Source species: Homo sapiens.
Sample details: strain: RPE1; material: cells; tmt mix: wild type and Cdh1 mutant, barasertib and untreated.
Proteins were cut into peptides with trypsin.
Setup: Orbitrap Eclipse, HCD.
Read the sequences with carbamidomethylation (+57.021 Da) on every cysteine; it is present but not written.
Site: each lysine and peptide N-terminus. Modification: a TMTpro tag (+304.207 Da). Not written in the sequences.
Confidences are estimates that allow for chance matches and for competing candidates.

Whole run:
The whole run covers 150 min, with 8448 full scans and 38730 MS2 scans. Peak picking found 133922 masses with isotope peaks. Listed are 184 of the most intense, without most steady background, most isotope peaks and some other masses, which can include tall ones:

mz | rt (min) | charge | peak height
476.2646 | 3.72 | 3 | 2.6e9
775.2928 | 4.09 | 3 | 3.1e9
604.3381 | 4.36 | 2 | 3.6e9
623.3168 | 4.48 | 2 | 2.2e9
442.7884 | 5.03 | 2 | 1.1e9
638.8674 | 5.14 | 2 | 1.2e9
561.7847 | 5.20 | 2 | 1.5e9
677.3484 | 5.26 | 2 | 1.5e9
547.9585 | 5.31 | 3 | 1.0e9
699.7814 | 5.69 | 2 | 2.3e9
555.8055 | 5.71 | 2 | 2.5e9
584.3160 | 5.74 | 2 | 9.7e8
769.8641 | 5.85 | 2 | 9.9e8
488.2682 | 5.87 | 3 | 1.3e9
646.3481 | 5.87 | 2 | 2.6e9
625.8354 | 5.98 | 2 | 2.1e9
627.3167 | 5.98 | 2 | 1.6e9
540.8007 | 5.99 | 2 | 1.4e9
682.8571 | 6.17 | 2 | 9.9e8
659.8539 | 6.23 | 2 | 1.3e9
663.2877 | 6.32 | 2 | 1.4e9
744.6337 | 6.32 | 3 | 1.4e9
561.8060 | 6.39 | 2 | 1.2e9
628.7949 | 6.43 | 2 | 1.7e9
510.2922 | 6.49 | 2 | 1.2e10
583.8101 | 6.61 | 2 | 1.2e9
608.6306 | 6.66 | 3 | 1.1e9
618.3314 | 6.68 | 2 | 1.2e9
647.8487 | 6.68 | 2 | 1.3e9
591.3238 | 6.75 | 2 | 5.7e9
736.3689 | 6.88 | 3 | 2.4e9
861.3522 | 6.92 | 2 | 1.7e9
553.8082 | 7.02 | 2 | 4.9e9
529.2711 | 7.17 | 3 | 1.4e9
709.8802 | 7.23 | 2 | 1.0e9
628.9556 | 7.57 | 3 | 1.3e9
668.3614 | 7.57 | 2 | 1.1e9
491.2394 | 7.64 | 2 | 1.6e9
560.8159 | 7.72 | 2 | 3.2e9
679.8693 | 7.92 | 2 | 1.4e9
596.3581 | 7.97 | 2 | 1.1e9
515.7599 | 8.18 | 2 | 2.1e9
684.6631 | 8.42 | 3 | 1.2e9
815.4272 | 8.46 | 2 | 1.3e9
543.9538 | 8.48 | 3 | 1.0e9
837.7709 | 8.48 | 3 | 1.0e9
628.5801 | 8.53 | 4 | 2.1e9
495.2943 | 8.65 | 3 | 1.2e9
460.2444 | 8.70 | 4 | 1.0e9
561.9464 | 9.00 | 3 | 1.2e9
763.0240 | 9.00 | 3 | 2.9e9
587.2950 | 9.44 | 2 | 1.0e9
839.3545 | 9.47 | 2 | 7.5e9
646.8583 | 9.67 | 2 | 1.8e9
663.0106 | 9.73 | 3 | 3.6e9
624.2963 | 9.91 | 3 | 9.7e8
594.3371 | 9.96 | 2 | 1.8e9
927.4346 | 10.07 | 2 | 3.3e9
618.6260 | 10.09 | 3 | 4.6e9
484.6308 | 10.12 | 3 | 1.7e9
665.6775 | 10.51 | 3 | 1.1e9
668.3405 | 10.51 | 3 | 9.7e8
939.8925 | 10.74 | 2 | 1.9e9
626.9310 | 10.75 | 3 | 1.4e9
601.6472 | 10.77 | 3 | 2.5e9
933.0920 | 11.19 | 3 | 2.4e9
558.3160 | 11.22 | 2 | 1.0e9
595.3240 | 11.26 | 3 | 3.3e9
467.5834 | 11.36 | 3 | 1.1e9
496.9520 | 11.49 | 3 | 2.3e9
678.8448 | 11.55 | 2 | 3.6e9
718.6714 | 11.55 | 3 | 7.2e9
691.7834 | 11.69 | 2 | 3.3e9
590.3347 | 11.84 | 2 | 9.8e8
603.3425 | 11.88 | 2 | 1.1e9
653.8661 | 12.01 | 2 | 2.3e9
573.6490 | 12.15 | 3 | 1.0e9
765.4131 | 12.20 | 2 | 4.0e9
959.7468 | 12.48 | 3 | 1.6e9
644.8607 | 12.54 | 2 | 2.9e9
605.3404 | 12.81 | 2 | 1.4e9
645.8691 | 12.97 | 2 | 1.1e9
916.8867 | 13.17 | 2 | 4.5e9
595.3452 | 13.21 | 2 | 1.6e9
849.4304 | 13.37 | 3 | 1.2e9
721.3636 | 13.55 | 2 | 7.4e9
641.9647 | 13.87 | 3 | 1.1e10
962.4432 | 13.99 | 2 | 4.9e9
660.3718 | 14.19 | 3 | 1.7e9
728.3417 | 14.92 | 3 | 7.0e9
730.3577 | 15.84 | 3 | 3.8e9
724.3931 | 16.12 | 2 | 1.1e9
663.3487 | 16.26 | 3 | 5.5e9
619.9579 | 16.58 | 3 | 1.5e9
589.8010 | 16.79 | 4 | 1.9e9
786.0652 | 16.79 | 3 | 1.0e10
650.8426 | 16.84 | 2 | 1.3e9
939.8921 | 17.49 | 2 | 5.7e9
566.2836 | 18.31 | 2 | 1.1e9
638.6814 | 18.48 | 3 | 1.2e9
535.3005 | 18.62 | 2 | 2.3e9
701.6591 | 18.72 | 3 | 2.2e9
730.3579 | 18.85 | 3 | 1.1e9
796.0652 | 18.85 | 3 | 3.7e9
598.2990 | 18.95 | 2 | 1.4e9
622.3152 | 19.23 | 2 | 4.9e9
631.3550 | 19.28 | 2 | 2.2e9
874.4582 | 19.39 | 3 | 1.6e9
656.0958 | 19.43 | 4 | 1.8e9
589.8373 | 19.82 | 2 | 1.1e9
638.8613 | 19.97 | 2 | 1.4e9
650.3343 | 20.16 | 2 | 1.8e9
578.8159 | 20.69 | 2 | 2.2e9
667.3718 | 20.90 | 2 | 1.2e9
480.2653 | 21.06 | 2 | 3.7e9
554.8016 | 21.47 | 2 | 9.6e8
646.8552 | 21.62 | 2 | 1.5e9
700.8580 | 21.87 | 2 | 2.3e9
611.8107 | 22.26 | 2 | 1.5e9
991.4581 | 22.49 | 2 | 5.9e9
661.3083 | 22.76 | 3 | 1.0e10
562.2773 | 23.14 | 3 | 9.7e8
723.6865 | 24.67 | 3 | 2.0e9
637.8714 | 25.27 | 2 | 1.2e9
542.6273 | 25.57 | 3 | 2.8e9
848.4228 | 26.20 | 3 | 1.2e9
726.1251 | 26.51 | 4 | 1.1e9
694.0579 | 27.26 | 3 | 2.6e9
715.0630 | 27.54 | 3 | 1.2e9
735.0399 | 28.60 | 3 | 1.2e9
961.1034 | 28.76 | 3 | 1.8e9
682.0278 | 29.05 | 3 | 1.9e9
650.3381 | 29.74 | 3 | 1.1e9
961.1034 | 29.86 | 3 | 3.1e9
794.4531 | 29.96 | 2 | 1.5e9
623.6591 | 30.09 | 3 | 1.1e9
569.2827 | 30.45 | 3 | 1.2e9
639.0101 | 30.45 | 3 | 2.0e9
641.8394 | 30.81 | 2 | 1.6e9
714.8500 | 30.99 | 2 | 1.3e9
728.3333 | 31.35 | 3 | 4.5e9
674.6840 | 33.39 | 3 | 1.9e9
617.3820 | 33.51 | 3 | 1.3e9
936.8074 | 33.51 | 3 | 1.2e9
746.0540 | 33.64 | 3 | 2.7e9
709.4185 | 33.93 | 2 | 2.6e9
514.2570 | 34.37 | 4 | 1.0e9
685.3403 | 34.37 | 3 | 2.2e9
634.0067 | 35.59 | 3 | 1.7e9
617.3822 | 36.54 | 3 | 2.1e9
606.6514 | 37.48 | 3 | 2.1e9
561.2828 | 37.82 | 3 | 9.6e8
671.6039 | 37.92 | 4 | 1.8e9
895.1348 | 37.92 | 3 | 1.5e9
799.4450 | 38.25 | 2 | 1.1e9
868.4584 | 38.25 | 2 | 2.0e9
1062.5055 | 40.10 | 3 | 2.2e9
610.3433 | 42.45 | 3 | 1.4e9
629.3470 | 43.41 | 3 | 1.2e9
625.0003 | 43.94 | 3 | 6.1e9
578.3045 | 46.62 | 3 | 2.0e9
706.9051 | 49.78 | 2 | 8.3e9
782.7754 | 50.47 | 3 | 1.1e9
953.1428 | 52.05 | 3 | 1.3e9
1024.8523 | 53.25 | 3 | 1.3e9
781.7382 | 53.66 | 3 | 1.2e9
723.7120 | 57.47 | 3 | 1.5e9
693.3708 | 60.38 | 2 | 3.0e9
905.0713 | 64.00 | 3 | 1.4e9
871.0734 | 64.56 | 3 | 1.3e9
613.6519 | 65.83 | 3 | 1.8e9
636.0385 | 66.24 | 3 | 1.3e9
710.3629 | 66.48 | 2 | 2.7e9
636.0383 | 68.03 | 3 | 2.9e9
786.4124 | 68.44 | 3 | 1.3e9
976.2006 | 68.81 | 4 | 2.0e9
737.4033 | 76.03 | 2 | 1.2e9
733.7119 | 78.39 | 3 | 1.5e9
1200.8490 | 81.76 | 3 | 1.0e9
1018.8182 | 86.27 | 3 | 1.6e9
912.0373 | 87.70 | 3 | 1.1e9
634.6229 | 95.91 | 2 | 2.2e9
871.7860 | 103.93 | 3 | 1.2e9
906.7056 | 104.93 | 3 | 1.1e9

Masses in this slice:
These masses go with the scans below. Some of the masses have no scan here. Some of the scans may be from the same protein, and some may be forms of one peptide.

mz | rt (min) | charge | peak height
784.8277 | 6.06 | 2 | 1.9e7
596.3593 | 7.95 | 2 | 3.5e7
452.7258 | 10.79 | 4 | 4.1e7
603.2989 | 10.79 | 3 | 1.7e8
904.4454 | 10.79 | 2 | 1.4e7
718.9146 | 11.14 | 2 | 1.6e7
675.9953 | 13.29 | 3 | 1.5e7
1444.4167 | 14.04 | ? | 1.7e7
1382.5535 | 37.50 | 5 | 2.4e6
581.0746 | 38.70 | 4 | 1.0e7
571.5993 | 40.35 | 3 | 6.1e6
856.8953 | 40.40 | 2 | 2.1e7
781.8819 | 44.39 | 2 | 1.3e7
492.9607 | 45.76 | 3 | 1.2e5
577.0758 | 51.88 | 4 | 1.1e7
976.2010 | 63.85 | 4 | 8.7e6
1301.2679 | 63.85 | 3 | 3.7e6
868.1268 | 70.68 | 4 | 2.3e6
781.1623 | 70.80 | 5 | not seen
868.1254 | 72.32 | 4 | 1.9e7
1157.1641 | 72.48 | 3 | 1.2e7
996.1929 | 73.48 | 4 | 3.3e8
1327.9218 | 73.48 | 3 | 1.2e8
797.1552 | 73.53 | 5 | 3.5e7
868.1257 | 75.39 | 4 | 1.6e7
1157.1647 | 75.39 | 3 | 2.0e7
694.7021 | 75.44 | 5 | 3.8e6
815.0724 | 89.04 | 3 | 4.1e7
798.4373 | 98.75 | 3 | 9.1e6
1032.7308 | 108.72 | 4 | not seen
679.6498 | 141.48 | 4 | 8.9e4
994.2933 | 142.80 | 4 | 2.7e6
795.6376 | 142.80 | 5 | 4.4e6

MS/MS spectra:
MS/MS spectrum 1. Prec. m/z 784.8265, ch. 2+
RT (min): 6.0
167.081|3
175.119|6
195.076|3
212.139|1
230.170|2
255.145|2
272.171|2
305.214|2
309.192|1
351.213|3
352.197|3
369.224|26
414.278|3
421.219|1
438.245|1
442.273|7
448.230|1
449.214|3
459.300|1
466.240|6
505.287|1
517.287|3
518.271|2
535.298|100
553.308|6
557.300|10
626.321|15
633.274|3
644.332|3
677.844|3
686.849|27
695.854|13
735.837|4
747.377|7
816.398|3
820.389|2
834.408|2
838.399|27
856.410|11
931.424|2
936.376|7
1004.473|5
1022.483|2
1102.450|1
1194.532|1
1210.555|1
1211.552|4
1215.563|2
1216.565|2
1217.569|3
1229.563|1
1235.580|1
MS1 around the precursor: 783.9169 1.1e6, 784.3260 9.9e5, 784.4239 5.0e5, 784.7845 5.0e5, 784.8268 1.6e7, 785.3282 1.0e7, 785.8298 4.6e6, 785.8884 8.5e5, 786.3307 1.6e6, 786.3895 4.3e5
Matches: {"HDS(+79.97)PDPS(+79.97)PPR": 0.99}
Assignments: y1 = 175.119, y2-NH3 = 255.145, y2 = 272.171, tag ion = 305.214, y3-H2O = 351.213, y3-NH3 = 352.197, y3 = 369.224, a1 = 414.278, y4-H3PO4 = 438.245, b1 = 442.273, y5-H3PO4 = 535.298, b2 = 557.300, b3-H3PO4 = 626.321, y5 = 633.274, parent-H3PO4++ = 735.837, y7-H3PO4 = 747.377, b5-H3PO4 = 838.399, b5 = 936.376, b7-H3PO4 = 1102.450

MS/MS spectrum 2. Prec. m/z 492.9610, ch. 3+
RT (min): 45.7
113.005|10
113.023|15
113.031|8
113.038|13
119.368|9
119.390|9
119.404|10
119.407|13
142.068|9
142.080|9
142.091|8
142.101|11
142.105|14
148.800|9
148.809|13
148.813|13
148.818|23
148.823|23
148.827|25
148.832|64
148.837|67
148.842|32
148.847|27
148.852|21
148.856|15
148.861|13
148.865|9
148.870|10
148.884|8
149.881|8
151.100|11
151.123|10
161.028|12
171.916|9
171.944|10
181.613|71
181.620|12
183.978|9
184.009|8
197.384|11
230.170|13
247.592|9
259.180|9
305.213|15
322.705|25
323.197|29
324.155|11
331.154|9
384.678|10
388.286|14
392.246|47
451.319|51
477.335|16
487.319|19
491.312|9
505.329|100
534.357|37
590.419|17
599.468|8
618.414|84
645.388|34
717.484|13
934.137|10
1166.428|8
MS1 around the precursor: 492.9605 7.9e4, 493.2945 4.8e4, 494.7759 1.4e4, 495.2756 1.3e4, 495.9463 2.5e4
Matches: {"SLLVQT(+79.97)K": 0.99}
Assignments: tag ion = 305.213, b1 = 392.246, y1 = 451.319, a2 = 477.335, b2-H2O = 487.319, b2 = 505.329, y2-H3PO4 = 534.357, a3 = 590.419, b3 = 618.414, b4 = 717.484

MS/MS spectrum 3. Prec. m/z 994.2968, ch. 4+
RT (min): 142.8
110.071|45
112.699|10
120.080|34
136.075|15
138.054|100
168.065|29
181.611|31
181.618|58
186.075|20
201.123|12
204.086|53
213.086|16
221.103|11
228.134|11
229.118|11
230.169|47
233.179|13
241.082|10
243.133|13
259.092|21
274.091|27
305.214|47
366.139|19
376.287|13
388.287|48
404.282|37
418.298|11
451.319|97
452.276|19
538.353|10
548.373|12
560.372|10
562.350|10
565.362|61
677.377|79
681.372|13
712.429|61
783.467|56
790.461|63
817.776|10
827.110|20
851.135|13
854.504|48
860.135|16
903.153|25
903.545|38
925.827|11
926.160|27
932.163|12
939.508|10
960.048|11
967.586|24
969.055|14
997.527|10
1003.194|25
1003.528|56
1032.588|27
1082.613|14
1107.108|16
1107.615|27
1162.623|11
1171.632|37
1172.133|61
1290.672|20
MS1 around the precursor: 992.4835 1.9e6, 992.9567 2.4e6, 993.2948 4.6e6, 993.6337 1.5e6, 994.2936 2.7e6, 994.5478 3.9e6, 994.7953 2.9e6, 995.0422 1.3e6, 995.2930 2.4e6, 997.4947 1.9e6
Matches: {"VGTDLLEEEITKFEEHVQSVDIAAFNK": 0.99}
Assignments: imm. H = 110.071, imm. F = 120.080, internal DL-CO = 201.123, internal VQ = 228.134, internal DL = 229.118, internal EE-H2O = 241.082, internal LE = 243.133, internal EE = 259.092, tag ion = 305.214, a1 = 376.287, b1 = 404.282, y1 = 451.319, b3 = 562.350, y2 = 565.362, b4 = 677.377, y3 = 712.429, y4 = 783.467, b5 = 790.461, b16+++ = 827.110, y5 = 854.504, b17+++ = 860.135, b6 = 903.545, b12-H2O++ = 960.048, y6 = 967.586, b12++ = 969.055, b21+++ = 1003.194, b21+++ isotope = 1003.528, b7 = 1032.588, y7 = 1082.613, b14++ = 1107.108, b14++ isotope = 1107.615, b15-H2O++ = 1162.623, b15++ = 1171.632, b15++ isotope = 1172.133, b9 = 1290.672

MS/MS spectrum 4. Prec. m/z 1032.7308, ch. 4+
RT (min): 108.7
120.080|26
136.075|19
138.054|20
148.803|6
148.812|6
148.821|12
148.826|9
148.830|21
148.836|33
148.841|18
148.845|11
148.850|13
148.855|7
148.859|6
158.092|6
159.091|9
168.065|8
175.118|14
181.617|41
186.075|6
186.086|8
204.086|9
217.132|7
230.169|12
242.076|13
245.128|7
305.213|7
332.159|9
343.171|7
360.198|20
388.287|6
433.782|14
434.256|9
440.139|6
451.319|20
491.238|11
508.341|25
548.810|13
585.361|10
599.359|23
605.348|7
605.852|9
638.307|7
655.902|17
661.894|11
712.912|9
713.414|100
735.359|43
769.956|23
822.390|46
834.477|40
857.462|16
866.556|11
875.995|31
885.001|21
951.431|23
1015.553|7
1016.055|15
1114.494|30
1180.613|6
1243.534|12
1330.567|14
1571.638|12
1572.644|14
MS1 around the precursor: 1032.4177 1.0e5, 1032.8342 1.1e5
Matches: {"EKPSFIDLETFNAGSDVGS(+79.97)DSEYESPFMGGAR": 0.90}
Assignments: imm. F = 120.080, imm. Y = 136.075, y1-NH3 = 158.092, y1 = 175.118, internal NA = 186.086, internal PF-CO = 217.132, internal PF = 245.128, tag ion = 305.213, internal PSF = 332.159, y4-NH3 = 343.171, y4 = 360.198, b2++ = 433.782, b1 = 434.256, y5 = 491.238, b5++ = 599.359, y6 = 638.307, b6++ = 655.902, b7++ = 713.414, y7 = 735.359, b8++ = 769.956, y8 = 822.390, b9++ = 834.477, b2 = 866.556, b10-H2O++ = 875.995, b10++ = 885.001, y9 = 951.431, b12++ = 1015.553, b12++ isotope = 1016.055, y10 = 1114.494, b16++ = 1180.613, y11 = 1243.534, y12 = 1330.567, y15-H3PO4 = 1571.638, y15-H3PO4 isotope = 1572.644

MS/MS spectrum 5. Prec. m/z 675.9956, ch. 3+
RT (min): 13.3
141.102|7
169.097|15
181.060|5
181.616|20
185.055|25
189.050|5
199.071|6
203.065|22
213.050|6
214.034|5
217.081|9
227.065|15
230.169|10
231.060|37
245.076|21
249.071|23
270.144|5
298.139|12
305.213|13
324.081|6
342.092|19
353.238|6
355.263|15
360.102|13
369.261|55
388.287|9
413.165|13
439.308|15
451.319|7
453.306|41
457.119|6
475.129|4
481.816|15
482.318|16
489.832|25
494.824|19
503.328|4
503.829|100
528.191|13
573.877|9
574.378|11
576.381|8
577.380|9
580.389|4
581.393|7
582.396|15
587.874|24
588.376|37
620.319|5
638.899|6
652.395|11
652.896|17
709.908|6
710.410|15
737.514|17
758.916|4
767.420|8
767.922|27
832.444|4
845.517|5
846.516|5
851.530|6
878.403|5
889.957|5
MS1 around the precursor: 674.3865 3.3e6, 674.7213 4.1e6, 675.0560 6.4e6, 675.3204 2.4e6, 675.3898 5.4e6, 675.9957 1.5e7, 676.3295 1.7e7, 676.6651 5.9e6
Matches: {"KPATPAEDDEDDD": 0.99}
Assignments: y2-H2O = 231.060, y2 = 249.071, internal PAT = 270.144, internal PAE = 298.139, tag ion = 305.213, internal EDD-H2O = 342.092, internal EDD = 360.102, b1++ = 369.261, internal PAED = 413.165, b3++ = 453.306, y4-H2O = 475.129, b4-H2O++ = 494.824, b4++ = 503.829, internal PAEDD = 528.191, b6++ = 587.874, b7++ = 652.395, b8++ = 709.908, b1 = 737.514, b9++ = 767.420

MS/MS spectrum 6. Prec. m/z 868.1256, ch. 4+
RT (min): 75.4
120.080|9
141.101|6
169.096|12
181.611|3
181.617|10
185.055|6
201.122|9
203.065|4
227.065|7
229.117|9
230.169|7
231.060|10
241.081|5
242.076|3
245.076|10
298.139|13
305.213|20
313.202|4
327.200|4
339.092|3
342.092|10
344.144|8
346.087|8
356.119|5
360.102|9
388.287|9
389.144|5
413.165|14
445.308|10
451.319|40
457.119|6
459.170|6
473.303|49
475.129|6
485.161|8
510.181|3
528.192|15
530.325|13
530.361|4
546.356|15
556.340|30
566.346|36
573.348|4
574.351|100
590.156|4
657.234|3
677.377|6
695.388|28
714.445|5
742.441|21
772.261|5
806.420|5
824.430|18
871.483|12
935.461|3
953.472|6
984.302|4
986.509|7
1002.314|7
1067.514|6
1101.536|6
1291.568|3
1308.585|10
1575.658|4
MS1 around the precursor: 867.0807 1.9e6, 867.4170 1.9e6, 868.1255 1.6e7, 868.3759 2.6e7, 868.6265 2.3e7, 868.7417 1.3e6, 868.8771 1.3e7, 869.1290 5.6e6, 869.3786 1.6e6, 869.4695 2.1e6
Matches: {"PATPAEDDEDDDIDLFGS(+79.97)DNEEEDK": 0.99}
Assignments: imm. F = 120.080, internal PA-CO = 141.101, internal PA = 169.096, internal DI-CO = 201.122, internal DD-CO = 203.065, internal ED-H2O = 227.065, internal DI = 229.117, internal DD = 231.060, internal ED = 245.076, internal PAE = 298.139, tag ion = 305.213, internal EDD-H2O = 342.092, internal DDI = 344.144, internal DDD = 346.087, internal EDD = 360.102, internal PAED = 413.165, a2 = 445.308, y1 = 451.319, internal DDDI = 459.170, b2 = 473.303, internal DDED = 475.129, internal PAEDD = 528.192, a3 = 546.356, b3-H2O = 556.340, y2 = 566.346, b3 = 574.351, internal PAEDDE = 657.234, y3-H2O = 677.377, y3 = 695.388, a5 = 714.445, b5 = 742.441, y4-H2O = 806.420, y4 = 824.430, b6 = 871.483, y5-H2O = 935.461, y5 = 953.472, b7 = 986.509, y6 = 1067.514, b8 = 1101.536, y9-H3PO4 = 1308.585, b12 = 1575.658

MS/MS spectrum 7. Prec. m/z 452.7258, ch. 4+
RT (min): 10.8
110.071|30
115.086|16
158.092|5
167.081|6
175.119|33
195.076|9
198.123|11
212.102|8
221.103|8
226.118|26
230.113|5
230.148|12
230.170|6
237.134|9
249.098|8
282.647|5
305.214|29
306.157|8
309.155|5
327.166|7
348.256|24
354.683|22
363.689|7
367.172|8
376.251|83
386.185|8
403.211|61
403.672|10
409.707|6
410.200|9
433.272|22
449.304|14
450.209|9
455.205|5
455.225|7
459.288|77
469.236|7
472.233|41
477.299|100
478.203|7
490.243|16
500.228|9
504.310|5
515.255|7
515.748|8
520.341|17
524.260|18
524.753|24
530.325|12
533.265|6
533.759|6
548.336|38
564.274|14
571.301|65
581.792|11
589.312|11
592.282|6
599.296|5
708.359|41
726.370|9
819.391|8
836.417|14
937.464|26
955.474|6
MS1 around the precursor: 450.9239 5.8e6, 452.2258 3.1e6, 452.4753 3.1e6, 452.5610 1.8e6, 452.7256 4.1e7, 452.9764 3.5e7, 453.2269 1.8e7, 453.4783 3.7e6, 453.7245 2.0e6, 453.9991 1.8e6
Matches: {"ATAPQTQHVS(+79.97)PMR": 0.99}
Assignments: imm. H = 110.071, y1-NH3 = 158.092, y1 = 175.119, internal PQ-CO = 198.123, internal QT-H2O = 212.102, internal PQ = 226.118, internal QT = 230.113, internal HV = 237.134, tag ion = 305.214, y2 = 306.157, internal PQT-H2O = 309.155, internal PQT = 327.166, a1 = 348.256, y6-H3PO4++ = 354.683, internal TQH = 367.172, b1 = 376.251, y3-NH3 = 386.185, y3 = 403.211, y6++ = 403.672, a2 = 449.304, internal PQTQ = 455.225, b2-H2O = 459.288, y8-H3PO4++ = 469.236, y4-H3PO4 = 472.233, b2 = 477.299, a3 = 520.341, b3-H2O = 530.325, y9-H3PO4++ = 533.265, b3 = 548.336, y5-H3PO4 = 571.301, y10-H3PO4++ = 581.792, internal PQTQH = 592.282, y6-H3PO4 = 708.359, y7-H3PO4 = 836.417, y8-H3PO4 = 937.464

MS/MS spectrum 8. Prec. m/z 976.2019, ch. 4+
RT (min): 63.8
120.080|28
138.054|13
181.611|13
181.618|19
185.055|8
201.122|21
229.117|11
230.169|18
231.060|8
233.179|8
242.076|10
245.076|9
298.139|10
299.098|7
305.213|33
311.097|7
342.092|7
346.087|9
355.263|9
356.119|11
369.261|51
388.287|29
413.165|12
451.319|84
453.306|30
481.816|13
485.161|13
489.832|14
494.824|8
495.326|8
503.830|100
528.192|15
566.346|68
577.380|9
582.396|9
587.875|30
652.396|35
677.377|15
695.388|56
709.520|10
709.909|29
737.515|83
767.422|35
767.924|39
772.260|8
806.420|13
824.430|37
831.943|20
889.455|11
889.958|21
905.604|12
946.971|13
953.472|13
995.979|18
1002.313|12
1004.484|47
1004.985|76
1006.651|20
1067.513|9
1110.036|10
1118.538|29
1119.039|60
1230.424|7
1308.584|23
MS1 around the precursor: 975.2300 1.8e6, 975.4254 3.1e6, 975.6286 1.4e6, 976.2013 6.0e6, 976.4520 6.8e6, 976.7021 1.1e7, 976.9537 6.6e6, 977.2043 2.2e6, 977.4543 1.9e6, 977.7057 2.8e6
Compared with scan 6, the neutral mass is about 432.31 Da heavier. The peaks in common include that scan's y1, y2, y3, y4, y5 and y6. Moved by the same mass: scan 6's b2 to 905.604 (b3 here), b3 to 1006.651 (b4 here).
Matches: {"KPATPAEDDEDDDIDLFGS(+79.97)DNEEEDK": 0.99}
Assignments: imm. F = 120.080, internal DI-CO = 201.122, internal DI = 229.117, internal DD = 231.060, internal ED = 245.076, internal PAE = 298.139, tag ion = 305.213, internal DDD = 346.087, b1++ = 369.261, internal PAED = 413.165, y1 = 451.319, b3++ = 453.306, b4-H2O++ = 494.824, b4-H2O++ isotope = 495.326, b4++ = 503.830, internal PAEDD = 528.192, y2 = 566.346, b6++ = 587.875, b7++ = 652.396, y3-H2O = 677.377, y3 = 695.388, a1 = 709.520, b8++ = 709.909, b1 = 737.515, b9++ = 767.422, b9++ isotope = 767.924, y4-H2O = 806.420, y4 = 824.430, b10++ = 831.943, b11++ = 889.455, b11++ isotope = 889.958, b3 = 905.604, b12++ = 946.971, y5 = 953.472, b13-NH3++ = 995.979, b13++ = 1004.484, b13++ isotope = 1004.985, b4 = 1006.651, y6 = 1067.513, b15++ = 1118.538, b15++ isotope = 1119.039, y9-H3PO4 = 1308.584

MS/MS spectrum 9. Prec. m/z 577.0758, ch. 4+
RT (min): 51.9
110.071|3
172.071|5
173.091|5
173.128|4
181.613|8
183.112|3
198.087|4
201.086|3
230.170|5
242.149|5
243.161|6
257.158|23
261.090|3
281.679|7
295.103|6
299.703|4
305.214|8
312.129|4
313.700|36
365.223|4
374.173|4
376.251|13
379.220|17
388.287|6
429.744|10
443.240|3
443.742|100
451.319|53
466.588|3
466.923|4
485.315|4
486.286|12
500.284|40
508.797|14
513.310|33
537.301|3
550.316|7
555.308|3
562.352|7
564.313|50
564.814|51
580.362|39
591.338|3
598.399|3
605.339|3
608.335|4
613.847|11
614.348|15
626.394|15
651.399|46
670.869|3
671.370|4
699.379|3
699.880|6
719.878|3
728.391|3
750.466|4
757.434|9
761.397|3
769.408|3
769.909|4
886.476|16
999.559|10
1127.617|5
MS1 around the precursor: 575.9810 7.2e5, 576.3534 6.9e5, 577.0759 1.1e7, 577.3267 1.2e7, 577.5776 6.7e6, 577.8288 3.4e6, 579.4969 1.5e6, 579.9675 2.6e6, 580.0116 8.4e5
Matches: {"AHLMEIQVNGGTVAEK": 0.99}
Assignments: imm. H = 110.071, internal NG = 172.071, internal AE-CO = 173.091, internal AE = 201.086, internal IQ = 242.149, b2++ = 257.158, internal ME = 261.090, y2-H2O++ = 281.679, tag ion = 305.214, b3++ = 313.700, internal LME = 374.173, b1 = 376.251, b4++ = 379.220, b5++ = 443.742, y1 = 451.319, a2 = 485.315, b6++ = 500.284, b2 = 513.310, b7-H2O++ = 555.308, y2-H2O = 562.352, b7++ = 564.313, b7++ isotope = 564.814, y2 = 580.362, a3 = 598.399, b8-NH3++ = 605.339, b8++ = 613.847, b8++ isotope = 614.348, b3 = 626.394, y3 = 651.399, b9++ = 670.869, b9++ isotope = 671.370, b10++ = 699.379, y4 = 750.466, b4 = 757.434, b12-H2O++ = 769.408, b12-H2O++ isotope = 769.909, b5 = 886.476, b6 = 999.559, b7 = 1127.617

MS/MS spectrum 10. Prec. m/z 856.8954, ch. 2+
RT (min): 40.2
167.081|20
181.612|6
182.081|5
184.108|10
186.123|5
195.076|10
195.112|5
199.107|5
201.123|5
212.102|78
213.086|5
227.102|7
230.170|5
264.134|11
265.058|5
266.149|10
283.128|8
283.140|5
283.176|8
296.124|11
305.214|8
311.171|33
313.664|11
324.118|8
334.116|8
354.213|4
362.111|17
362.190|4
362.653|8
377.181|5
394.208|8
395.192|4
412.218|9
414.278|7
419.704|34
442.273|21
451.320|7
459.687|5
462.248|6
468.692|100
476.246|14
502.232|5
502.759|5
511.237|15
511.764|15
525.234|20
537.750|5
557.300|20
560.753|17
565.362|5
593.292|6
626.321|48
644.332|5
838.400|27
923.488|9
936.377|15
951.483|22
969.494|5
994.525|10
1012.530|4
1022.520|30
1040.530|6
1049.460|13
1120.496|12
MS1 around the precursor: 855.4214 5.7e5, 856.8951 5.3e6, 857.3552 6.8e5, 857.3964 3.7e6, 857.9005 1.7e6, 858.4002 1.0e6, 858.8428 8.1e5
Matches: {"HDS(+79.97)PDLAPNVTY": 0.99}
Assignments: y1 = 182.081, y2 = 283.128, internal APN = 283.140, tag ion = 305.214, internal PNV = 311.171, internal PNVT = 412.218, a1 = 414.278, b1 = 442.273, b6-H3PO4++ = 476.246, b7-H3PO4++ = 511.764, b6++ = 525.234, b2 = 557.300, b7++ = 560.753, y5 = 593.292, b3-H3PO4 = 626.321, b5-H3PO4 = 838.400, b5 = 936.377, b6-H3PO4 = 951.483, b7-H3PO4 = 1022.520, b6 = 1049.460, b7 = 1120.496

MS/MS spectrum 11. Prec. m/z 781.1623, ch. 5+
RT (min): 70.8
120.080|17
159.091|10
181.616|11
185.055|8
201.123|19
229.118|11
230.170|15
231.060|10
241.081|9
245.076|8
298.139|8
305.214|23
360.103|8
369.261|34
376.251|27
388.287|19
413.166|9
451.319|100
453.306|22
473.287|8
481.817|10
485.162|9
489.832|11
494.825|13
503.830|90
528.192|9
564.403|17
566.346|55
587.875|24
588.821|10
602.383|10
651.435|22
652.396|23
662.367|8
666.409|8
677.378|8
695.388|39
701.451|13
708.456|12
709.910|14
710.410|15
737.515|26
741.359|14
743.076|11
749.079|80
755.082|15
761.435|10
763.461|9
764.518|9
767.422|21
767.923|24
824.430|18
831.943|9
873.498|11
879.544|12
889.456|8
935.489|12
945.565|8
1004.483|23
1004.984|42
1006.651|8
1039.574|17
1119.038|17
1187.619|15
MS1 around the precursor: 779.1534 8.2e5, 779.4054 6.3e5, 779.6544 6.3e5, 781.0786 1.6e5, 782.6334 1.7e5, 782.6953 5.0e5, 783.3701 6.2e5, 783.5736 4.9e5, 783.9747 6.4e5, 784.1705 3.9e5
Same neutral mass as scan 8, at another charge, but 7 min later. Shared peaks include that scan's b9++, b10++, b11++, b13++, y1, y2, y3 and y4.
Matches: {"KPATPAEDDEDDDIDLFGS(+79.97)DNEEEDK": 0.99}
Assignments: imm. F = 120.080, internal DI-CO = 201.123, internal DI = 229.118, internal DD = 231.060, internal ED = 245.076, internal PAE = 298.139, tag ion = 305.214, internal EDD = 360.103, b1++ = 369.261, internal PAED = 413.166, y1 = 451.319, b3++ = 453.306, b4-H2O++ = 494.825, b4++ = 503.830, internal PAEDD = 528.192, y2 = 566.346, b6++ = 587.875, b7++ = 652.396, y3-H2O = 677.378, y3 = 695.388, b8++ = 709.910, b8++ isotope = 710.410, b1 = 737.515, b9++ = 767.422, b9++ isotope = 767.923, y4 = 824.430, b10++ = 831.943, b11++ = 889.456, b13++ = 1004.483, b13++ isotope = 1004.984, b4 = 1006.651

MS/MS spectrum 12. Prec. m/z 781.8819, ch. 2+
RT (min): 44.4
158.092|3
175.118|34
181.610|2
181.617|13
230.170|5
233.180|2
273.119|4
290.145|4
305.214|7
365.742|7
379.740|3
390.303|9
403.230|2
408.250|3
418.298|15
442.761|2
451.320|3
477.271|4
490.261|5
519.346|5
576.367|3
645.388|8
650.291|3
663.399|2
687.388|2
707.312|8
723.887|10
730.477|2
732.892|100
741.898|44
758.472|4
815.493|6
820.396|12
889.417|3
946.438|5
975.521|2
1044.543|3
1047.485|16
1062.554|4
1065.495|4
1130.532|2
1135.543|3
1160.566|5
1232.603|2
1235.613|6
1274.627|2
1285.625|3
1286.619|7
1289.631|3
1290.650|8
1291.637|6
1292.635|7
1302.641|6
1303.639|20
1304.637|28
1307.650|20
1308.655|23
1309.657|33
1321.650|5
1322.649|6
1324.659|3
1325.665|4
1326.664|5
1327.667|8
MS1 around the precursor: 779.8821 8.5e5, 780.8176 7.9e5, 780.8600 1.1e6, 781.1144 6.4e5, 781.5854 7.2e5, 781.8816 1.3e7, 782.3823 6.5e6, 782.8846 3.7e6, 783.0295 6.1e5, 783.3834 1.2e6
Matches: {"LTGS(+79.97)LGCSIDR": 0.99}
Assignments: y1-NH3 = 158.092, y1 = 175.118, y2-NH3 = 273.119, y2 = 290.145, tag ion = 305.214, a1 = 390.303, y3 = 403.230, b1 = 418.298, y4 = 490.261, b2 = 519.346, b3 = 576.367, b4-H3PO4 = 645.388, y5 = 650.291, y6 = 707.312, parent-H3PO4++ = 732.892, b5-H3PO4 = 758.472, b6-H3PO4 = 815.493, y7 = 820.396, y8-H3PO4 = 889.417, y9-H3PO4 = 946.438, b7-H3PO4 = 975.521, y10-H3PO4 = 1047.485, b8-H3PO4 = 1062.554

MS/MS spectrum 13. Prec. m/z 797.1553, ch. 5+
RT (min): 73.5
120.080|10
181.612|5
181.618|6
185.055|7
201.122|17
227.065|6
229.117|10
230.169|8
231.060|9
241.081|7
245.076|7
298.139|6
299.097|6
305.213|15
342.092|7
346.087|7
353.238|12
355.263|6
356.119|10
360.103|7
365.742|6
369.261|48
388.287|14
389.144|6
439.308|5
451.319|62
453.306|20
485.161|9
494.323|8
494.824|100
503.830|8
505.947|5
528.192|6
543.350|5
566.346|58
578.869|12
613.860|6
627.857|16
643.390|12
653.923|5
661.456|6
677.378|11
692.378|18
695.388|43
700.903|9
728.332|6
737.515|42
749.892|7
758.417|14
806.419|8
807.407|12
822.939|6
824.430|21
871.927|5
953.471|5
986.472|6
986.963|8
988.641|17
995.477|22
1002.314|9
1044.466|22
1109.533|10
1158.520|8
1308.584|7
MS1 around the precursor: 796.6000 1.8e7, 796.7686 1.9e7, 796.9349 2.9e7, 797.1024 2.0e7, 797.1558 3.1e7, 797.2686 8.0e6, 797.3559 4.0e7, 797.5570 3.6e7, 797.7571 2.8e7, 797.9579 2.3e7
Against scan 8, this peptide measures about 79.96 Da heavier. The peaks in common include scan 8's b1, b1++, b3++, y1, y2, y3, y4 and y5. Shifted by that mass, divided by the ion's charge: that scan's b6++ to 627.857, b7++ to 692.378, b8++ to 749.892, b9++ to 807.407, b10++ to 871.927.
Matches: {"KPAT(+79.97)PAEDDEDDDIDLFGS(+79.97)DNEEEDK": 0.99}
Assignments: imm. F = 120.080, internal DI-CO = 201.122, internal ED-H2O = 227.065, internal DI = 229.117, internal DD = 231.060, internal ED = 245.076, internal PAE = 298.139, tag ion = 305.213, internal EDD-H2O = 342.092, internal DDD = 346.087, internal EDD = 360.103, b1++ = 369.261, y1 = 451.319, b3++ = 453.306, b4-H3PO4++ = 494.824, internal PAEDD = 528.192, b5-H3PO4++ = 543.350, y2 = 566.346, b6-H3PO4++ = 578.869, b6++ = 627.857, b7-H3PO4++ = 643.390, y3-H2O = 677.378, b7++ = 692.378, y3 = 695.388, b8-H3PO4++ = 700.903, y10-H3PO4++ = 728.332, b1 = 737.515, b8++ = 749.892, b9-H3PO4++ = 758.417, y4-H2O = 806.419, b9++ = 807.407, b10-H3PO4++ = 822.939, y4 = 824.430, b10++ = 871.927, y5 = 953.471, b4-H3PO4 = 988.641, b13-H3PO4++ = 995.477, b13++ = 1044.466, b15-H3PO4++ = 1109.533, b15++ = 1158.520, y9-H3PO4 = 1308.584

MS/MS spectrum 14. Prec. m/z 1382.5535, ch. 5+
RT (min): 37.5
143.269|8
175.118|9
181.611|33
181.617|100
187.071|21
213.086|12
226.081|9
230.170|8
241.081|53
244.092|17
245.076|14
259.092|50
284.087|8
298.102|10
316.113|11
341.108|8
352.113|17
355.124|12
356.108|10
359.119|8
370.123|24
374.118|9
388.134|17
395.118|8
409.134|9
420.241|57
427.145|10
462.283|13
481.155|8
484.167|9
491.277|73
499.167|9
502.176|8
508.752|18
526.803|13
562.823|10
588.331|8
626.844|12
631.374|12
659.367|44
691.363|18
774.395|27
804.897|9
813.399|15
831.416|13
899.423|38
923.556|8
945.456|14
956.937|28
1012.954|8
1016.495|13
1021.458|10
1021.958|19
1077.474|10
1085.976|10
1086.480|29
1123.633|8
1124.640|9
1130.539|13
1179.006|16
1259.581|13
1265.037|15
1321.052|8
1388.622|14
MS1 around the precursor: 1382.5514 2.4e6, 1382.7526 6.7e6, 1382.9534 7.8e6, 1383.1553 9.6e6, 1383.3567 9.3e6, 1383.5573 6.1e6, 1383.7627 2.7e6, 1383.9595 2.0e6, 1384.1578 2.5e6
Matches: no reliable match

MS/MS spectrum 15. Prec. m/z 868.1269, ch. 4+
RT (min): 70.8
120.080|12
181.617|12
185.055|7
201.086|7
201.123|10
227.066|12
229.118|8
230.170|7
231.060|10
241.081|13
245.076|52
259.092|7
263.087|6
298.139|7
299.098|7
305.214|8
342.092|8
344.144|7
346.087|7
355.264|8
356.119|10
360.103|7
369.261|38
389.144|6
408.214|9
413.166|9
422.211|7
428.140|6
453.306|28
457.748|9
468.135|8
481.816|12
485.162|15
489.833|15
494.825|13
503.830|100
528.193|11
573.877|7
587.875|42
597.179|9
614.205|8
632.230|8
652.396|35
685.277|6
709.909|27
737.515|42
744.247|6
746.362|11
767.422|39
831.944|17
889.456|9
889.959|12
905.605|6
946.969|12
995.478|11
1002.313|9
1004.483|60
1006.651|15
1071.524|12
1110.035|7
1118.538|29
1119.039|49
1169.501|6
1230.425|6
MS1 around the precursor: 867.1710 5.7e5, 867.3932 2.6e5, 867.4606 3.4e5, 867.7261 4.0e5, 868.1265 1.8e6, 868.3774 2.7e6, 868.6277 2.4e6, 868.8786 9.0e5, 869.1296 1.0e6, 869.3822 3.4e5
Relative to scan 11, the neutral mass is about 432.30 Da lighter. Shared peaks include scan 11's b4++, b6++, b7++, b8++, b9++, b10++, b11++ and b13++. Shifted by that mass: scan 11's y3 to 263.087 (y2 here).
Matches: {"KPATPAEDDEDDDIDLFGS(+79.97)DNEEED": 0.99}
Assignments: imm. F = 120.080, internal AE = 201.086, internal DI-CO = 201.123, internal DI = 229.118, internal DD = 231.060, internal EE-H2O = 241.081, y2-H2O = 245.076, internal EE = 259.092, y2 = 263.087, internal PAE = 298.139, tag ion = 305.214, internal EDD-H2O = 342.092, internal DDI = 344.144, internal DDD = 346.087, internal EDD = 360.103, b1++ = 369.261, internal PAED = 413.166, b3++ = 453.306, b4-H2O++ = 494.825, b4++ = 503.830, internal PAEDD = 528.193, b6++ = 587.875, b7++ = 652.396, b8++ = 709.909, b1 = 737.515, b9++ = 767.422, b10++ = 831.944, b11++ = 889.456, b11++ isotope = 889.959, b3 = 905.605, b12++ = 946.969, b13-H2O++ = 995.478, b13++ = 1004.483, b4 = 1006.651, b15-NH3++ = 1110.035, b15++ = 1118.538, b15++ isotope = 1119.039

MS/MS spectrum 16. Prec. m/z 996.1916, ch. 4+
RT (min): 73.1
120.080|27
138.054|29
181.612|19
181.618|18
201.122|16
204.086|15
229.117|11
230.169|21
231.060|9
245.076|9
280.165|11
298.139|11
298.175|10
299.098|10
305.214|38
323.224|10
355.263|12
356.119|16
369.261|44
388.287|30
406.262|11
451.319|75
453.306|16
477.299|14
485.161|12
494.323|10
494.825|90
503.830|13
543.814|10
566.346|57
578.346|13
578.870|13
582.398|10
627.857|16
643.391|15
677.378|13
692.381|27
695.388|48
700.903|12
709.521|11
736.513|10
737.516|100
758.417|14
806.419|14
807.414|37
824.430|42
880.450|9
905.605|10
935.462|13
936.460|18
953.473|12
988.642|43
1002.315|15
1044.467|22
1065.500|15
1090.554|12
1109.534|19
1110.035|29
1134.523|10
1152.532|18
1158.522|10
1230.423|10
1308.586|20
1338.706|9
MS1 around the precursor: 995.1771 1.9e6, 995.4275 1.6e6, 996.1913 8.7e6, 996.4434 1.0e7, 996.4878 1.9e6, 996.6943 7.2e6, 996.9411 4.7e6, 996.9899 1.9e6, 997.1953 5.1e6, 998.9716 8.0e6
The same neutral mass as scan 13, at another charge and at about the same time. Recurring here: scan 13's b7++, b13++, b15++, y1, y2, y3, y4 and y5.
Matches: {"KPAT(+79.97)PAEDDEDDDIDLFGS(+79.97)DNEEEDK": 0.99}
Assignments: imm. F = 120.080, internal DI-CO = 201.122, internal DI = 229.117, internal DD = 231.060, internal ED = 245.076, internal PAE = 298.139, tag ion = 305.214, b1++ = 369.261, y1 = 451.319, b3++ = 453.306, b4-H3PO4++ = 494.825, b4++ = 543.814, y2 = 566.346, b6-H3PO4++ = 578.870, b6++ = 627.857, b7-H3PO4++ = 643.391, y3-H2O = 677.378, b7++ = 692.381, y3 = 695.388, b8-H3PO4++ = 700.903, a1 = 709.521, b1 = 737.516, b9-H3PO4++ = 758.417, y4-H2O = 806.419, y4 = 824.430, b11-H3PO4++ = 880.450, b3 = 905.605, y5-H2O = 935.462, y5 = 953.473, b4-H3PO4 = 988.642, b13++ = 1044.467, b15-H3PO4++ = 1109.534, b15-H3PO4++ isotope = 1110.035, b15++ = 1158.522, y9-H3PO4 = 1308.586

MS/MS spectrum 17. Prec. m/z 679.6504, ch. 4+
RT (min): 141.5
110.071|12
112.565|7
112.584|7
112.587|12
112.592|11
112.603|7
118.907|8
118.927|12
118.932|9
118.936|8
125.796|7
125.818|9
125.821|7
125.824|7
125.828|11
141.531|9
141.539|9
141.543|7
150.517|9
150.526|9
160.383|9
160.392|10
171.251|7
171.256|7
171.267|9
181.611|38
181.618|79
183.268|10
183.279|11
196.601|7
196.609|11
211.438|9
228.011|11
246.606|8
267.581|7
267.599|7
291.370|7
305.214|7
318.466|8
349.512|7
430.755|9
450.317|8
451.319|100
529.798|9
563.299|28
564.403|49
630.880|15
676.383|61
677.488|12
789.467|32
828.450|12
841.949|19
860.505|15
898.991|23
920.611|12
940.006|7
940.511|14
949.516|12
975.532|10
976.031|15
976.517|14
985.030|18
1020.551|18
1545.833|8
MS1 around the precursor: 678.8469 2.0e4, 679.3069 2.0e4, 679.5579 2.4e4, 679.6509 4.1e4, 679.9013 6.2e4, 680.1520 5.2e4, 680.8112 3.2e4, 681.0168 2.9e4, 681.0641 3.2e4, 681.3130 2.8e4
Matches: {"EELLANTELVEHITAALIK": 0.99}
Assignments: imm. H = 110.071, tag ion = 305.214, y1 = 451.319, b2 = 563.299, y2 = 564.403, b3 = 676.383, y3 = 677.488, b4 = 789.467, b12++ = 841.949, b5 = 860.505, y6 = 920.611, b14-H2O++ = 940.006, b14-H2O++ isotope = 940.511, b15-H2O++ = 975.532, b15-H2O++ isotope = 976.031, b11 = 1545.833

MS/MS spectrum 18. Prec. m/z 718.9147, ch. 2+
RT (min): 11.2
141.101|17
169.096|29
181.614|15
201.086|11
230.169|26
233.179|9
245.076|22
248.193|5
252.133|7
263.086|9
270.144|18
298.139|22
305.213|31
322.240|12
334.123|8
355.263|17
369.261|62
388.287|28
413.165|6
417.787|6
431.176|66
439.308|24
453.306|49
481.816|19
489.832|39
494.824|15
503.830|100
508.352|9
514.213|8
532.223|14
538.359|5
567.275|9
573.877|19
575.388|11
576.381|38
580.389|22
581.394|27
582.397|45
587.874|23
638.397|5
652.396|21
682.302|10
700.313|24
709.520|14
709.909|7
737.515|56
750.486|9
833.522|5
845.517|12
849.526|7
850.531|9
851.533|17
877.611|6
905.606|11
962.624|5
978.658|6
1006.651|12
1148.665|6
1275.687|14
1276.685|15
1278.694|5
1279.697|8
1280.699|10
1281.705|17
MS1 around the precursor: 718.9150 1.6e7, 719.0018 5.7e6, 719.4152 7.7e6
Compared with scan 5, this peptide measures about 589.15 Da lighter. The peaks in common include that scan's b1, b4++, b6++ and b7++.
Matches: {"KPATPAED": 0.99}
Assignments: y2-H2O = 245.076, internal PAT-H2O = 252.133, y2 = 263.086, internal PAT = 270.144, internal PAE = 298.139, tag ion = 305.213, y3 = 334.123, y4-H2O = 413.165, y4 = 431.176, b4-H2O++ = 494.824, b4++ = 503.830, y5-H2O = 514.213, y5 = 532.223, internal PATPAE = 567.275, b6++ = 587.874, b7++ = 652.396, y7-H2O = 682.302, y7 = 700.313, a1 = 709.520, parent-H2O++ = 709.909, b1 = 737.515, a3 = 877.611, b3 = 905.606, a4 = 978.658, b4 = 1006.651

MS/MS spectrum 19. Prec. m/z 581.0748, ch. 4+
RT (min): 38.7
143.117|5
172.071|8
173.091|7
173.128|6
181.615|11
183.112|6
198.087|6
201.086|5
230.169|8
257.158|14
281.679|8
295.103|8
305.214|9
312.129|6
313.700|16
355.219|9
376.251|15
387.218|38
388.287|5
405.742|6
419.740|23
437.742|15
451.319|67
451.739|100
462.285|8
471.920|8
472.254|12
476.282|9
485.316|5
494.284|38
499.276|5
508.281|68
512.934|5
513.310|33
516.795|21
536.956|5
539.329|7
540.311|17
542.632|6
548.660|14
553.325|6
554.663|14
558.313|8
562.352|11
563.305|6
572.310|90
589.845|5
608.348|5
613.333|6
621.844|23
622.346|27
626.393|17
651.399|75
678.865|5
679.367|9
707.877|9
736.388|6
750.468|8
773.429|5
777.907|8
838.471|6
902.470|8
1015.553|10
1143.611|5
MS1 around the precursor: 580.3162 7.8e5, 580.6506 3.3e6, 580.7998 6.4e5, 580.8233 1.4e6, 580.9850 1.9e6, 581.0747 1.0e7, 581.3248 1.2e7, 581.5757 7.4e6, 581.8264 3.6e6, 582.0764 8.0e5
Against scan 9, this peptide measures about 16.00 Da heavier. The peaks in common include scan 9's b1, b2, b2++, b3, b3++, y1, y3 and y4. Moved by the same mass, divided by the ion's charge: that scan's b4 to 773.429, b4++ to 387.218, b5 to 902.470, b5++ to 451.739, b6 to 1015.553.
Matches: {"AHLM(+15.99)EIQVNGGTVAEK": 0.99}
Assignments: internal NG = 172.071, internal AE-CO = 173.091, internal AE = 201.086, b2++ = 257.158, y2-H2O++ = 281.679, tag ion = 305.214, b3++ = 313.700, b1 = 376.251, b4++ = 387.218, y1 = 451.319, b5++ = 451.739, a2 = 485.316, b6-H2O++ = 499.276, b6++ = 508.281, b2 = 513.310, y2-H2O = 562.352, b7-H2O++ = 563.305, b7++ = 572.310, b8-NH3++ = 613.333, b8++ = 621.844, b8++ isotope = 622.346, b3 = 626.393, y3 = 651.399, b9++ = 678.865, y4 = 750.468, b4 = 773.429, b5-CH4SO = 838.471, b5 = 902.470, b6 = 1015.553, b7 = 1143.611

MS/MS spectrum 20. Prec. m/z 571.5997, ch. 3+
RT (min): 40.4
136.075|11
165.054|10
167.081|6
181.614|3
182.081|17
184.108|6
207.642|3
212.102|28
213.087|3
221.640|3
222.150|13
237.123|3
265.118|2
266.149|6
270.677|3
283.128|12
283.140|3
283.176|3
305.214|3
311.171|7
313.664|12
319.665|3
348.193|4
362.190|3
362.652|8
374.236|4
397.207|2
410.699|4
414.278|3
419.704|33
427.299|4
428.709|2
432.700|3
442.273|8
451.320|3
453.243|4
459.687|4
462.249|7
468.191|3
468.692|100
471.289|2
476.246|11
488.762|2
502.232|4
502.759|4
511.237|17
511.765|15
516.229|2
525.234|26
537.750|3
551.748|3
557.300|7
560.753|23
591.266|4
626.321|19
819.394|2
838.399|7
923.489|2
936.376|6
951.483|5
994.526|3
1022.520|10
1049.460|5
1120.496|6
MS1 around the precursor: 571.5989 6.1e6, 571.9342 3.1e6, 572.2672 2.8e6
The same neutral mass as scan 10, at another charge and at about the same time. Shared peaks include scan 10's b2, b5, b6, b6++, b7, b7++, y1 and y2.
Matches: {"HDS(+79.97)PDLAPNVTY": 0.99}
Assignments: imm. Y = 136.075, y1 = 182.081, internal PN-CO = 184.108, internal PN = 212.102, internal PD = 213.087, b1++ = 221.640, y2-H2O = 265.118, y2 = 283.128, internal APN = 283.140, tag ion = 305.214, internal PNV = 311.171, b3-H3PO4++ = 313.664, b4-H3PO4++ = 362.190, b3++ = 362.652, internal PDLA = 397.207, a1 = 414.278, b5-H3PO4++ = 419.704, b1 = 442.273, b5-H2O++ = 459.687, b5++ = 468.692, b6-H3PO4++ = 476.246, b7-H3PO4++ = 511.765, b6-H2O++ = 516.229, b6++ = 525.234, b7-H2O++ = 551.748, b2 = 557.300, b7++ = 560.753, b3-H3PO4 = 626.321, b5-H3PO4 = 838.399, b5 = 936.376, b6-H3PO4 = 951.483, b7-H3PO4 = 1022.520, b6 = 1049.460, b7 = 1120.496

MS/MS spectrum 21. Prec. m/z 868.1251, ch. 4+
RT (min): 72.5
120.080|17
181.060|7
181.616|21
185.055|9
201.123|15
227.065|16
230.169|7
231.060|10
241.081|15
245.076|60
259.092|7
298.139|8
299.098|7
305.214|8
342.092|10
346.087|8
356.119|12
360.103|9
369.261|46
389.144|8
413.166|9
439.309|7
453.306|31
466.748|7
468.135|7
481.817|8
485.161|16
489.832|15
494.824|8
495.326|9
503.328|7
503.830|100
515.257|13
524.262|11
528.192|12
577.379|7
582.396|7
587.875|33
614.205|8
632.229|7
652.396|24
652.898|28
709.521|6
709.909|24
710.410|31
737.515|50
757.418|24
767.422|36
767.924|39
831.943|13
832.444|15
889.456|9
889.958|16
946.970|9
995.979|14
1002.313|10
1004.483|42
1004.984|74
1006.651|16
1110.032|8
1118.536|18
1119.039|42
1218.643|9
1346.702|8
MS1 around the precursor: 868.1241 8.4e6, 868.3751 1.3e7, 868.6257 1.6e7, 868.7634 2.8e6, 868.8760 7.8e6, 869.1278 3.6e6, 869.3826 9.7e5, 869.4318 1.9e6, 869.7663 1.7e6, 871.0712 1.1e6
Same precursor as scan 15, but 2 min later. Shared peaks include that scan's b7++, b8++, b9++, b10++, b11++, b12++, b13++ and b15++.
Matches: {"KPATPAEDDEDDDIDLFGS(+79.97)DNEEED": 0.99}
Assignments: imm. F = 120.080, internal DD = 231.060, internal EE-H2O = 241.081, y2-H2O = 245.076, internal EE = 259.092, internal PAE = 298.139, tag ion = 305.214, internal EDD-H2O = 342.092, internal DDD = 346.087, internal EDD = 360.103, b1++ = 369.261, internal PAED = 413.166, b3++ = 453.306, b4-H2O++ = 494.824, b4-H2O++ isotope = 495.326, b4++ = 503.830, internal PAEDD = 528.192, b6++ = 587.875, b7++ = 652.396, b7++ isotope = 652.898, a1 = 709.521, b8++ = 709.909, b8++ isotope = 710.410, b1 = 737.515, b9++ = 767.422, b9++ isotope = 767.924, b10++ = 831.943, b10++ isotope = 832.444, b11++ = 889.456, b11++ isotope = 889.958, b12++ = 946.970, b13-NH3++ = 995.979, b13++ = 1004.483, b13++ isotope = 1004.984, b4 = 1006.651, b15-NH3++ = 1110.032, b15++ = 1118.536, b15++ isotope = 1119.039

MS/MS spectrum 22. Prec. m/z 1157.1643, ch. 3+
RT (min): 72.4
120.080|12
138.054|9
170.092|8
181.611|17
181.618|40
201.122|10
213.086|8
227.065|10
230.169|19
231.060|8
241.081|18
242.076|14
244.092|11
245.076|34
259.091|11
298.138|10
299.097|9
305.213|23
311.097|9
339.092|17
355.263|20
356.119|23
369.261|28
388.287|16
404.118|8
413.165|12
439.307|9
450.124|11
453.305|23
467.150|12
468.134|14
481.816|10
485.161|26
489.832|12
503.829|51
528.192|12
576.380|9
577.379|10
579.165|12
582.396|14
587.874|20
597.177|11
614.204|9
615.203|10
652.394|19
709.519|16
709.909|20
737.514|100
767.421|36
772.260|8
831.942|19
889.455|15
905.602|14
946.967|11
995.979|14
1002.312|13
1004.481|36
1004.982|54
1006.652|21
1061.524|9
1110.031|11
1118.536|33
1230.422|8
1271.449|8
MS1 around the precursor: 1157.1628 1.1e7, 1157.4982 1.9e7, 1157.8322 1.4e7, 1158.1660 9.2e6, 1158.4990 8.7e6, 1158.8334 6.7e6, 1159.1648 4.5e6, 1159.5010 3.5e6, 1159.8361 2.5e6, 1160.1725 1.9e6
The same neutral mass as scan 21, at another charge and at about the same time. The peaks in common include scan 21's b7++, b8++, b9++, b10++, b11++, b12++, b13++ and b15++.
Matches: {"KPATPAEDDEDDDIDLFGS(+79.97)DNEEED": 0.99}
Assignments: imm. F = 120.080, internal DD = 231.060, internal EE-H2O = 241.081, internal NE = 244.092, y2-H2O = 245.076, internal EE = 259.091, internal PAE = 298.138, tag ion = 305.213, b1++ = 369.261, internal PAED = 413.165, b3++ = 453.305, b4++ = 503.829, internal PAEDD = 528.192, b6++ = 587.874, b7++ = 652.394, a1 = 709.519, b8++ = 709.909, b1 = 737.514, b9++ = 767.421, b10++ = 831.942, b11++ = 889.455, b3 = 905.602, b12++ = 946.967, b13++ = 1004.481, b13++ isotope = 1004.982, b4 = 1006.652, b15-NH3++ = 1110.031, b15++ = 1118.536

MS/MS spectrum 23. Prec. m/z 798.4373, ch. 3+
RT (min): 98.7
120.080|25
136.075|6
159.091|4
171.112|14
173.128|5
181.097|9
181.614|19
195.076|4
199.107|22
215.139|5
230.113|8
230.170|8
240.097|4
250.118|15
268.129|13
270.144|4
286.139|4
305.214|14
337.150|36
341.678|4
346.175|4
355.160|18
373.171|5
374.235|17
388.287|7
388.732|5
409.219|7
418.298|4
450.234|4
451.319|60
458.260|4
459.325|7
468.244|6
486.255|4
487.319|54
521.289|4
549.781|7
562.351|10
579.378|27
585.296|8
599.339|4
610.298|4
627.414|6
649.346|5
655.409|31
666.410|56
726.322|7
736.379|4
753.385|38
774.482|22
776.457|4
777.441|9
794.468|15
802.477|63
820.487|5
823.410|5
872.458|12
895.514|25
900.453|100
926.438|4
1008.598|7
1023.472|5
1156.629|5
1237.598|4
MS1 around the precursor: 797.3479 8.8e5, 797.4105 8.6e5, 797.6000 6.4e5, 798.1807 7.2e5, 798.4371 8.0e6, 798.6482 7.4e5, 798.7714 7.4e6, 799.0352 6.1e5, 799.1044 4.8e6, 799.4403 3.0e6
Matches: {"S(+79.97)LPAFPTSSLLTQSQK": 0.99}
Assignments: imm. F = 120.080, internal PT-CO = 171.112, internal PT-H2O = 181.097, internal PT = 199.107, internal LT = 215.139, internal TQ = 230.113, internal PTS-H2O = 268.129, internal PTS = 286.139, tag ion = 305.214, internal FPT = 346.175, internal PTSS = 373.171, y4-H2O++ = 388.732, y1 = 451.319, internal PTSSL = 486.255, b2-H3PO4 = 487.319, y2-NH3 = 562.351, y2 = 579.378, b2 = 585.296, internal PTSSLL = 599.339, b4-H3PO4 = 655.409, y3 = 666.410, b4 = 753.385, y4-H2O = 776.457, y4-NH3 = 777.441, y4 = 794.468, b5-H3PO4 = 802.477, a5 = 872.458, y5 = 895.514, b5 = 900.453, y6 = 1008.598

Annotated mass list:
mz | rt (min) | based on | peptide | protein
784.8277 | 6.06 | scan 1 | HDS(+79.97)PDPS(+79.97)PPR | BUD13
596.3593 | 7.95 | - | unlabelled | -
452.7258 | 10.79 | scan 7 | ATAPQTQHVS(+79.97)PMR | EEF1D
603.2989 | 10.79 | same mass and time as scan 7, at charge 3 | ATAPQTQHVS(+79.97)PMR | EEF1D
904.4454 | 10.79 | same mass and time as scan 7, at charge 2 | ATAPQTQHVS(+79.97)PMR | EEF1D
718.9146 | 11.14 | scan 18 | KPATPAED | EEF1D
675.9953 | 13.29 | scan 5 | KPATPAEDDEDDD | EEF1D
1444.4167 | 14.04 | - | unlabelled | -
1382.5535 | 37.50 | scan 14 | unlabelled | -
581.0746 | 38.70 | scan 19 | AHLM(+15.99)EIQVNGGTVAEK | RPL3
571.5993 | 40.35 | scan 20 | HDS(+79.97)PDLAPNVTY | BUD13
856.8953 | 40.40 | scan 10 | HDS(+79.97)PDLAPNVTY | BUD13
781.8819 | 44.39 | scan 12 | LTGS(+79.97)LGCSIDR | LYST
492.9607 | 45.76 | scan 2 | SLLVQT(+79.97)K | RPL3
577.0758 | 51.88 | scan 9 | AHLMEIQVNGGTVAEK | RPL3
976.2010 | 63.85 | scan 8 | KPATPAEDDEDDDIDLFGS(+79.97)DNEEEDK | EEF1D
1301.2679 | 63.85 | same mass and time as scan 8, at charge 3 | KPATPAEDDEDDDIDLFGS(+79.97)DNEEEDK | EEF1D
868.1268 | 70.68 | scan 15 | KPATPAEDDEDDDIDLFGS(+79.97)DNEEED | EEF1D
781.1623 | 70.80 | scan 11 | KPATPAEDDEDDDIDLFGS(+79.97)DNEEEDK | EEF1D
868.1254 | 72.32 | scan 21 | KPATPAEDDEDDDIDLFGS(+79.97)DNEEED | EEF1D
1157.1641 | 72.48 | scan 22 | KPATPAEDDEDDDIDLFGS(+79.97)DNEEED | EEF1D
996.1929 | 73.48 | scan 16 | KPAT(+79.97)PAEDDEDDDIDLFGS(+79.97)DNEEEDK | EEF1D
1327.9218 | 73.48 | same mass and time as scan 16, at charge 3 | KPAT(+79.97)PAEDDEDDDIDLFGS(+79.97)DNEEEDK | EEF1D
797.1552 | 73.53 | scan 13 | KPAT(+79.97)PAEDDEDDDIDLFGS(+79.97)DNEEEDK | EEF1D
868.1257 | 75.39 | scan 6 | PATPAEDDEDDDIDLFGS(+79.97)DNEEEDK | EEF1D
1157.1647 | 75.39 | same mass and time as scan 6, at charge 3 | PATPAEDDEDDDIDLFGS(+79.97)DNEEEDK | EEF1D
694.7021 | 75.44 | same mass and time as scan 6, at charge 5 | PATPAEDDEDDDIDLFGS(+79.97)DNEEEDK | EEF1D
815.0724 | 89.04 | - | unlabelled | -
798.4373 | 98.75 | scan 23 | S(+79.97)LPAFPTSSLLTQSQK | LYST
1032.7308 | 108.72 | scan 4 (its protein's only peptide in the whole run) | EKPSFIDLETFNAGSDVGS(+79.97)DSEYESPFMGGAR | SLC39A3 (rests on one peptide)
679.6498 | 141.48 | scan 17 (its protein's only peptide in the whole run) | EELLANTELVEHITAALIK | IFT172 (rests on one peptide)
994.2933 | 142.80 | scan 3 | VGTDLLEEEITKFEEHVQSVDIAAFNK | EEF1D
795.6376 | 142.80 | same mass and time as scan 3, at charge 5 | VGTDLLEEEITKFEEHVQSVDIAAFNK | EEF1D

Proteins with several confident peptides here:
- Scans 1, 10 and 20: 2 peptides of BUD13 homolog (BUD13, Q9BRD0). These scans cover residues 195-204 and 269-280 of its 619 residues.
- Scans 2, 9 and 19: 2 peptides of Large ribosomal subunit protein uL3 (RPL3, P39023). These scans cover residues 178-193 and 350-356 of its 403 residues.
- Scans 3, 5, 6, 7, 8, 11, 13, 15, 16, 18, 21 and 22: 7 peptides of Elongation factor 1-delta (EEF1D, P29692). These scans cover residues 124-136, 144-169 and 254-280 of its 281 residues.
- Scans 12 and 23: 2 peptides of Lysosomal-trafficking regulator (LYST, Q99698). These scans cover residues 2105-2131 of its 3801 residues.